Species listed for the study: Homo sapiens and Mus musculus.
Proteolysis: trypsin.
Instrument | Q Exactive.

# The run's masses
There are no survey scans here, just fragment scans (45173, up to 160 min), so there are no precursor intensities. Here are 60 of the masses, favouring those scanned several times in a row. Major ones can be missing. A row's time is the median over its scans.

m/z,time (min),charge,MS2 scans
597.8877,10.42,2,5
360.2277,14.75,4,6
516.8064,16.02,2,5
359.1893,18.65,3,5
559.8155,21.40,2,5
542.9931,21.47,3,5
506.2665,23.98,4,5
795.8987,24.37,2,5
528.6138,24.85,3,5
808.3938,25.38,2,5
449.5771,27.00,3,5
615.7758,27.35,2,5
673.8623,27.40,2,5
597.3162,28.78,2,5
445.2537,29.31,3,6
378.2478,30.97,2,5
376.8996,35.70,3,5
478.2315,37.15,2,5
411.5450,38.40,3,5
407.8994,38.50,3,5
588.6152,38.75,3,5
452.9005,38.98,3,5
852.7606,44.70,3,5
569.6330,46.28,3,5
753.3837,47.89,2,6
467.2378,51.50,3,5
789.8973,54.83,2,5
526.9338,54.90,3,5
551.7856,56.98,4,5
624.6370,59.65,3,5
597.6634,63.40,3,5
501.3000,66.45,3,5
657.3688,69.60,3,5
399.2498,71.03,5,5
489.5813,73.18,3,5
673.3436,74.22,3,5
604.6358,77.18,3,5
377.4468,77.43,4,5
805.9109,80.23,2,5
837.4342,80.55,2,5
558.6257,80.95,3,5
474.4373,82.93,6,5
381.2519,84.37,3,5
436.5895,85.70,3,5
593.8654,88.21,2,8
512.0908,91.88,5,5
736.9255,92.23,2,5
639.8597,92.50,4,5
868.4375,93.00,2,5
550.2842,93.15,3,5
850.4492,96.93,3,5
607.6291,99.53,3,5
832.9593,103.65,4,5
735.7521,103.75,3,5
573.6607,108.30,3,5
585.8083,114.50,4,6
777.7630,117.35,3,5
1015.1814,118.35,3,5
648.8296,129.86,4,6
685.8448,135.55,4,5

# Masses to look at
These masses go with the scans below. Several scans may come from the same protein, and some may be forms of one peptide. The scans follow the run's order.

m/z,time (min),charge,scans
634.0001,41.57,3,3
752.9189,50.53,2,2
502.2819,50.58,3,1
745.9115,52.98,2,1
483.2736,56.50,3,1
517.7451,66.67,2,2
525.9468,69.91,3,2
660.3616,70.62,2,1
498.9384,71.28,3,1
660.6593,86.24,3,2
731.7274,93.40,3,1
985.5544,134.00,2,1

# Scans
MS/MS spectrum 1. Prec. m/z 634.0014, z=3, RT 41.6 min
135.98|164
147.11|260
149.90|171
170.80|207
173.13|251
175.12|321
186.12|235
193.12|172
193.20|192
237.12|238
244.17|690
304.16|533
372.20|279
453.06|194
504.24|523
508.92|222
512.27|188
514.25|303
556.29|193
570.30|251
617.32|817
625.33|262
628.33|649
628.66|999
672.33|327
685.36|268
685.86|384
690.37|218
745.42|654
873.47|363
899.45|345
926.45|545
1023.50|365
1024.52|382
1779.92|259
Ion assignments: 175.12 (y1 +R); 304.16 (y2 +E); 504.24 (y4 +AE); 617.32 (y5 +L); 745.42 (y6 +K); 873.47 (y7 +Q); 672.33 (b5); 899.45 (b7 +VQ); 514.25 (b8^2 +Q); 556.29 (y9-18^2); 690.37 (b11-17^2); 628.33 (p-17^3); 628.66 (p-17^3 iso1)
Likeliest peptide: RKEEEVQQQKLAEER
Probability correct: 99%

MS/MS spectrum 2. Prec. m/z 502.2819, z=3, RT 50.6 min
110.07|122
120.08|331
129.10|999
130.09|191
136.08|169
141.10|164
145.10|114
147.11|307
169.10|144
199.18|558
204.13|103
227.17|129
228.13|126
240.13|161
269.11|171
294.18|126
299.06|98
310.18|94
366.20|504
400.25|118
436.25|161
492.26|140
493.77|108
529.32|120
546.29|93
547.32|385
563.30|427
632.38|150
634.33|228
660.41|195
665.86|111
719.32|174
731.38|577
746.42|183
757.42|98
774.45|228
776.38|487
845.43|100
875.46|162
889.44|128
Ion assignments: 147.11 (y1 +K); 204.13 (y2 +G); 492.26 (y4 +C(cam)K); 563.30 (y5 +A); 634.33 (y6 +A); 731.38 (y7 +P); 366.20 (y7^2); 845.43 (y8 +N); 400.25 (b4); 547.32 (b5 +F); 660.41 (b6 +L); 774.45 (b7 +N); 129.10 (y1-18); 130.09 (y1-17); 757.42 (b7-17); 141.10 (internal PA-28); 169.10 (internal PA); 228.13 (internal LN); 240.13 (internal PAA); 120.08 (imm. F)
Likeliest peptide: KATVFLNPAAC(cam)KGK
Probability correct: 99%

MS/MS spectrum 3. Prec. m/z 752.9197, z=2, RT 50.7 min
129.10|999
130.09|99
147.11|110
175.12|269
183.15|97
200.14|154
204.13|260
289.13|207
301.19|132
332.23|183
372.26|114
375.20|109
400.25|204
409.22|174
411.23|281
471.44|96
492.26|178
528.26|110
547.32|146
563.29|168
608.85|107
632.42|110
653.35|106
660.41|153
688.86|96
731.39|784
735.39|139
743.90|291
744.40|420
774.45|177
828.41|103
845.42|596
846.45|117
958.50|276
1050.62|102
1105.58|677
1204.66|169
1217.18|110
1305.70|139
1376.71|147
The same neutral mass as scan 2, in a different charge state and at about the same time. The peaks in common include that scan's b6, b7, y1, y2, y4, y5, y7 and y8.
Ion assignments: 147.11 (y1 +K); 204.13 (y2 +G); 332.23 (y3 +K); 492.26 (y4 +C(cam)); 563.29 (y5 +A); 731.39 (y7 +PA); 845.42 (y8 +N); 958.50 (y9 +L); 1105.58 (y10 +F); 1204.66 (y11 +V); 1305.70 (y12 +T); 653.35 (y12^2); 1376.71 (y13 +A); 688.86 (y13^2); 200.14 (b2 +KA); 301.19 (b3 +T); 400.25 (b4 +V); 547.32 (b5 +F); 660.41 (b6 +L); 774.45 (b7 +N); 129.10 (y1-18); 130.09 (y1-17); 828.41 (y8-17); 372.26 (a4); 743.90 (p-18^2); 744.40 (p-17^2); 289.13 (internal C(cam)K); 375.20 (internal FLN)
Likeliest peptide: KATVFLNPAAC(cam)KGK
Probability correct: 99%

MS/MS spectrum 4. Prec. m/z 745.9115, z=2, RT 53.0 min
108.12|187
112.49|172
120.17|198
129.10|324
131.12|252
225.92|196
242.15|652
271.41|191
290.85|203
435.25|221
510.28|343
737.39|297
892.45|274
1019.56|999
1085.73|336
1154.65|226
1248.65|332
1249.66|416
Ion assignments: -
Likeliest peptide: no confident match

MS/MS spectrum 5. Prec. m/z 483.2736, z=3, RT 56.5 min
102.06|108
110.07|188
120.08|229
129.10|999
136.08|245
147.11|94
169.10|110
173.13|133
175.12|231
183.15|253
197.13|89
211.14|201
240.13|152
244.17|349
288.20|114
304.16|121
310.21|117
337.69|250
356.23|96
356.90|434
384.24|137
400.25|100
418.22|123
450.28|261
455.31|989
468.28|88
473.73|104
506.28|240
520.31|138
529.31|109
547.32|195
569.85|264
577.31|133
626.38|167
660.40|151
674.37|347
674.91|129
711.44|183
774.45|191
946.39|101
Compared with scan 2, this peptide measures about 57.02 Da lighter. Recurring here: scan 2's b4, b5, b6, b7 and y1. Moved by the same mass, divided by the ion's charge: that scan's y5 to 506.28, y6 to 577.31, y7 to 674.37, y7^2 to 337.69.
Ion assignments: 147.11 (y1 +K); 506.28 (y5); 577.31 (y6 +A); 674.37 (y7 +P); 337.69 (y7^2); 400.25 (b4); 547.32 (b5 +F); 660.40 (b6 +L); 774.45 (b7 +N); 129.10 (y1-18); 529.31 (b5-18); 240.13 (internal PAA); 120.08 (imm. F)
Likeliest peptide: KATVFLNPAACKGK
Probability correct: 99%

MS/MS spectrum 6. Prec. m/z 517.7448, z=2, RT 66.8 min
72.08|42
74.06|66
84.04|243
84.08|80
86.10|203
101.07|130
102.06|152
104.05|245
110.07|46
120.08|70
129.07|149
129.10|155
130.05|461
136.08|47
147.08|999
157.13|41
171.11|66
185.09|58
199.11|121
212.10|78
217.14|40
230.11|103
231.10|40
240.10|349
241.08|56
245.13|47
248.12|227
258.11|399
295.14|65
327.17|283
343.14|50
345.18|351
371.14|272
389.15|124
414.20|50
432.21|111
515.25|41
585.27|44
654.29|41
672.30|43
Ion assignments: 147.08 (y1 +Q); 248.12 (y2 +T); 345.18 (y3 +P); 432.21 (y4 +S); 258.11 (b2 +EQ); 389.15 (b3 +M); 129.07 (y1-18); 130.05 (y1-17); 231.10 (y2-17); 327.17 (y3-18); 414.20 (y4-18); 515.25 (y5-18); 240.10 (b2-18); 241.08 (b2-17); 371.14 (b3-18); 585.27 (b5-18); 672.30 (b6-18); 102.06 (a1); 230.11 (a2); 171.11 (internal PT-28); 185.09 (internal SP); 199.11 (internal PT); 217.14 (internal ML-28); 245.13 (internal ML); 74.06 (imm. T); 84.04 (imm. E-18); 86.10 (imm. L/I); 101.07 (imm. Q); 104.05 (imm. M)
Likeliest peptide: EQMLTSPTQ
Probability correct: 99%

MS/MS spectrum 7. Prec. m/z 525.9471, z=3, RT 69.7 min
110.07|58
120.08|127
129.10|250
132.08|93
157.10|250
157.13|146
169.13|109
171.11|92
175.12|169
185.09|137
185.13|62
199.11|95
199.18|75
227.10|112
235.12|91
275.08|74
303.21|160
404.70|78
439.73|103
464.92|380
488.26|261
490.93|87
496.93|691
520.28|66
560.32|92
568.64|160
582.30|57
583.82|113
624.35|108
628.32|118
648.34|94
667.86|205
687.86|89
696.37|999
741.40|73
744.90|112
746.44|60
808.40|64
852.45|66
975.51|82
Ion assignments: 175.12 (y1 +R); 303.21 (y2 +K); 560.32 (y9^2); 624.35 (y10^2 +Q); 667.86 (y11^2 +S); 696.37 (y12^2 +G); 744.90 (y13^2 +P); 496.93 (y13^3); 185.09 (b2 +SP); 687.86 (y12-17^2); 157.10 (a2); 120.08 (imm. F)
Likeliest peptide: SPGSQGVRDFIEKR
Probability correct: 99%

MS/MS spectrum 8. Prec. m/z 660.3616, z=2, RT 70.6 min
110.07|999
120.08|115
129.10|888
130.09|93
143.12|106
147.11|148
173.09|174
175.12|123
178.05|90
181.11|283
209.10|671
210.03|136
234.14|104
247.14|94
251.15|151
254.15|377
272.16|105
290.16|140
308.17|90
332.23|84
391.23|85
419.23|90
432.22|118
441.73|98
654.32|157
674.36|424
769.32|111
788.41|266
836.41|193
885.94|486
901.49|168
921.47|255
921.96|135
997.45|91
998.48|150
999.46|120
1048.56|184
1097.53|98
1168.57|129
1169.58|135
Relative to scan 5, this peptide measures about 128.09 Da lighter. The peaks in common include scan 5's y1 and y7. Moved by the same mass: scan 5's b4 to 272.16 (b3 here), b5 to 419.23 (b4 here).
Ion assignments: 147.11 (y1 +K); 332.23 (y3 +KG); 674.36 (y7); 788.41 (y8 +N); 901.49 (y9 +L); 1048.56 (y10 +F); 173.09 (b2 +AT); 272.16 (b3 +V); 419.23 (b4 +F); 129.10 (y1-18); 130.09 (y1-17); 254.15 (b3-18); 391.23 (a4); 120.08 (imm. F)
Likeliest peptide: ATVFLNPAACKGK
Probability correct: 99%

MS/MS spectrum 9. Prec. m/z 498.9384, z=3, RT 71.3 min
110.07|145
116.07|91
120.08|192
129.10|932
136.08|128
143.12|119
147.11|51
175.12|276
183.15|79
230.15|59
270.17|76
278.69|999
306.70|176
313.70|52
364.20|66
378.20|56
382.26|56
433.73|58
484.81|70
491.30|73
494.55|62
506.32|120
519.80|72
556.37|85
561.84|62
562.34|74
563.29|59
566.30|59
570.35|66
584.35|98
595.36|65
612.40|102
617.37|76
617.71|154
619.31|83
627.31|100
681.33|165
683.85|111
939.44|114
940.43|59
Ion assignments: 175.12 (y1 +R); 556.37 (y4 +PRK); 278.69 (y4^2); 563.29 (y8^2); 627.31 (y9^2 +Q); 683.85 (y10^2 +L); 939.44 (b7); 270.17 (y4-17^2); 382.26 (internal PRK); 120.08 (imm. F)
Likeliest peptide: KLQFFC(cam)DPRKR
Probability correct: 99%

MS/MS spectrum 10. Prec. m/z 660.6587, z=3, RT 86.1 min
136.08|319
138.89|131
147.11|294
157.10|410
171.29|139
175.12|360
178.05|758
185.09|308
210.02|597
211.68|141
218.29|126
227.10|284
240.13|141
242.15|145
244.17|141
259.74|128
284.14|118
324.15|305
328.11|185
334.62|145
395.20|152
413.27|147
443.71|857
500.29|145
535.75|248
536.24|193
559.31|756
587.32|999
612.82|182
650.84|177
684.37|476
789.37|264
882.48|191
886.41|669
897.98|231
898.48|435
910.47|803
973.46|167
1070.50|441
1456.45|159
Ion assignments: 147.11 (y1 +K); 559.31 (y5); 789.37 (y7 +DD); 886.41 (y8 +P); 443.71 (y8^2); 973.46 (y9 +S); 1070.50 (y10 +P); 535.75 (y10^2); 587.32 (b5); 684.37 (b6 +P); 910.47 (b8 +PE); 882.48 (a8); 157.10 (internal PS-28); 185.09 (internal PS); 227.10 (internal PE); 324.15 (internal PPE); 328.11 (internal PDD)
Likeliest peptide: KLECLPPEPSPDDPESVK
Probability correct: 90%

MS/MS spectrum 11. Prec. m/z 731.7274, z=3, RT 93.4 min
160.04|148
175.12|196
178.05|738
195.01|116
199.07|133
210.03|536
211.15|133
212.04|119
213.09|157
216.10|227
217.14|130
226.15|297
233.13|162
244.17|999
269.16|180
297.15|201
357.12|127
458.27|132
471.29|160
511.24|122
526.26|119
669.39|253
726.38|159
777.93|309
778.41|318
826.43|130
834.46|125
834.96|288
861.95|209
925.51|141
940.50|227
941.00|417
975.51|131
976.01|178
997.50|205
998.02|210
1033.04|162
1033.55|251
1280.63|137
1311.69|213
Ion assignments: 244.17 (y2 +PK); 471.29 (y4 +VQ); 777.93 (y13^2); 834.46 (y14^2 +L); 940.50 (y16^2 +PD); 1033.04 (y18^2 +AN); 526.26 (b5); 861.95 (b15^2); 975.51 (b17^2 +VQ); 226.15 (y2-18); 297.15 (b3-17); 941.00 (y16^2 iso1); 976.01 (b17^2 iso1); 1033.55 (y18^2 iso1)
Likeliest peptide: KANPDLPILIREC(cam)SDVQPK
Probability correct: 90%

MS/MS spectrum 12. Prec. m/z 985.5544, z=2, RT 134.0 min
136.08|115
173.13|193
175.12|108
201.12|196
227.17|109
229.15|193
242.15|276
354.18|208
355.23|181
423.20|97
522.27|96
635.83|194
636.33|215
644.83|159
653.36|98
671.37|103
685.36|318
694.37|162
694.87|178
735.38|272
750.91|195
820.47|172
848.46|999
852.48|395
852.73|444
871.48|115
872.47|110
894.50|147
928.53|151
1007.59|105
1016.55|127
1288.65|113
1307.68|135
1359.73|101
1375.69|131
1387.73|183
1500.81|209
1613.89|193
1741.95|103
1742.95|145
Ion assignments: 229.15 (y2 +LP); 735.38 (b6); 848.46 (b7 +L); 1016.55 (b9 +PA); 1288.65 (b12 +GQS); 644.83 (b12^2); 1387.73 (b13 +V); 694.37 (b13^2); 1500.81 (b14 +L); 750.91 (b14^2); 1613.89 (b15 +L); 1741.95 (b16 +Q); 871.48 (b16^2); 1007.59 (y10-18); 635.83 (b12-18^2); 685.36 (b13-18^2); 820.47 (a7); 1359.73 (a13); 227.17 (internal LL); 242.15 (internal LQ); 354.18 (internal PAGQ); 355.23 (internal LLQ); 136.08 (imm. Y); 636.33 (b12-18^2 iso1); 694.87 (b13^2 iso1); 1742.95 (b16 iso1)
Likeliest peptide: SRNITYLPAGQSVLLQLP
Probability correct: 90%

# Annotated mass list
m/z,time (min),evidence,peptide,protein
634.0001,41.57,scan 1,RKEEEVQQQKLAEER,FAF2
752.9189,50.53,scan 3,KATVFLNPAAC(cam)KGK,AGK
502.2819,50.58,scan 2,KATVFLNPAAC(cam)KGK,AGK
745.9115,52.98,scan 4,unknown,-
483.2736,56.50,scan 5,KATVFLNPAACKGK,AGK
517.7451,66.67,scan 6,EQMLTSPTQ,AGK
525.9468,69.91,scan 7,SPGSQGVRDFIEKR,NDUFA2
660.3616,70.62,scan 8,ATVFLNPAACKGK,AGK
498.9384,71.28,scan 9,KLQFFC(cam)DPRKR,AGK
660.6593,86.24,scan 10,KLECLPPEPSPDDPESVK,FAF2
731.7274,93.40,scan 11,KANPDLPILIREC(cam)SDVQPK,NDUFA2
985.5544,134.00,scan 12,SRNITYLPAGQSVLLQLP,PHB1

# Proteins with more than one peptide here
- Scans 1 and 10: 2 peptides of FAS-associated factor 2 (FAF2, Q96CS3). These scans cover residues 320-334 and 346-363 of its 445 residues.
- Scans 2, 3, 5, 6, 8 and 9: 4 peptides of Acylglycerol kinase, mitochondrial (AGK, Q53H12). These scans cover residues 62-75 and 403-422 of its 422 residues.
- Scans 7 and 11: 2 peptides of NADH dehydrogenase [ubiquinone] 1 alpha subcomplex subunit 2 (NDUFA2, O43678). These scans cover residues 27-40 and 46-64 of its 99 residues.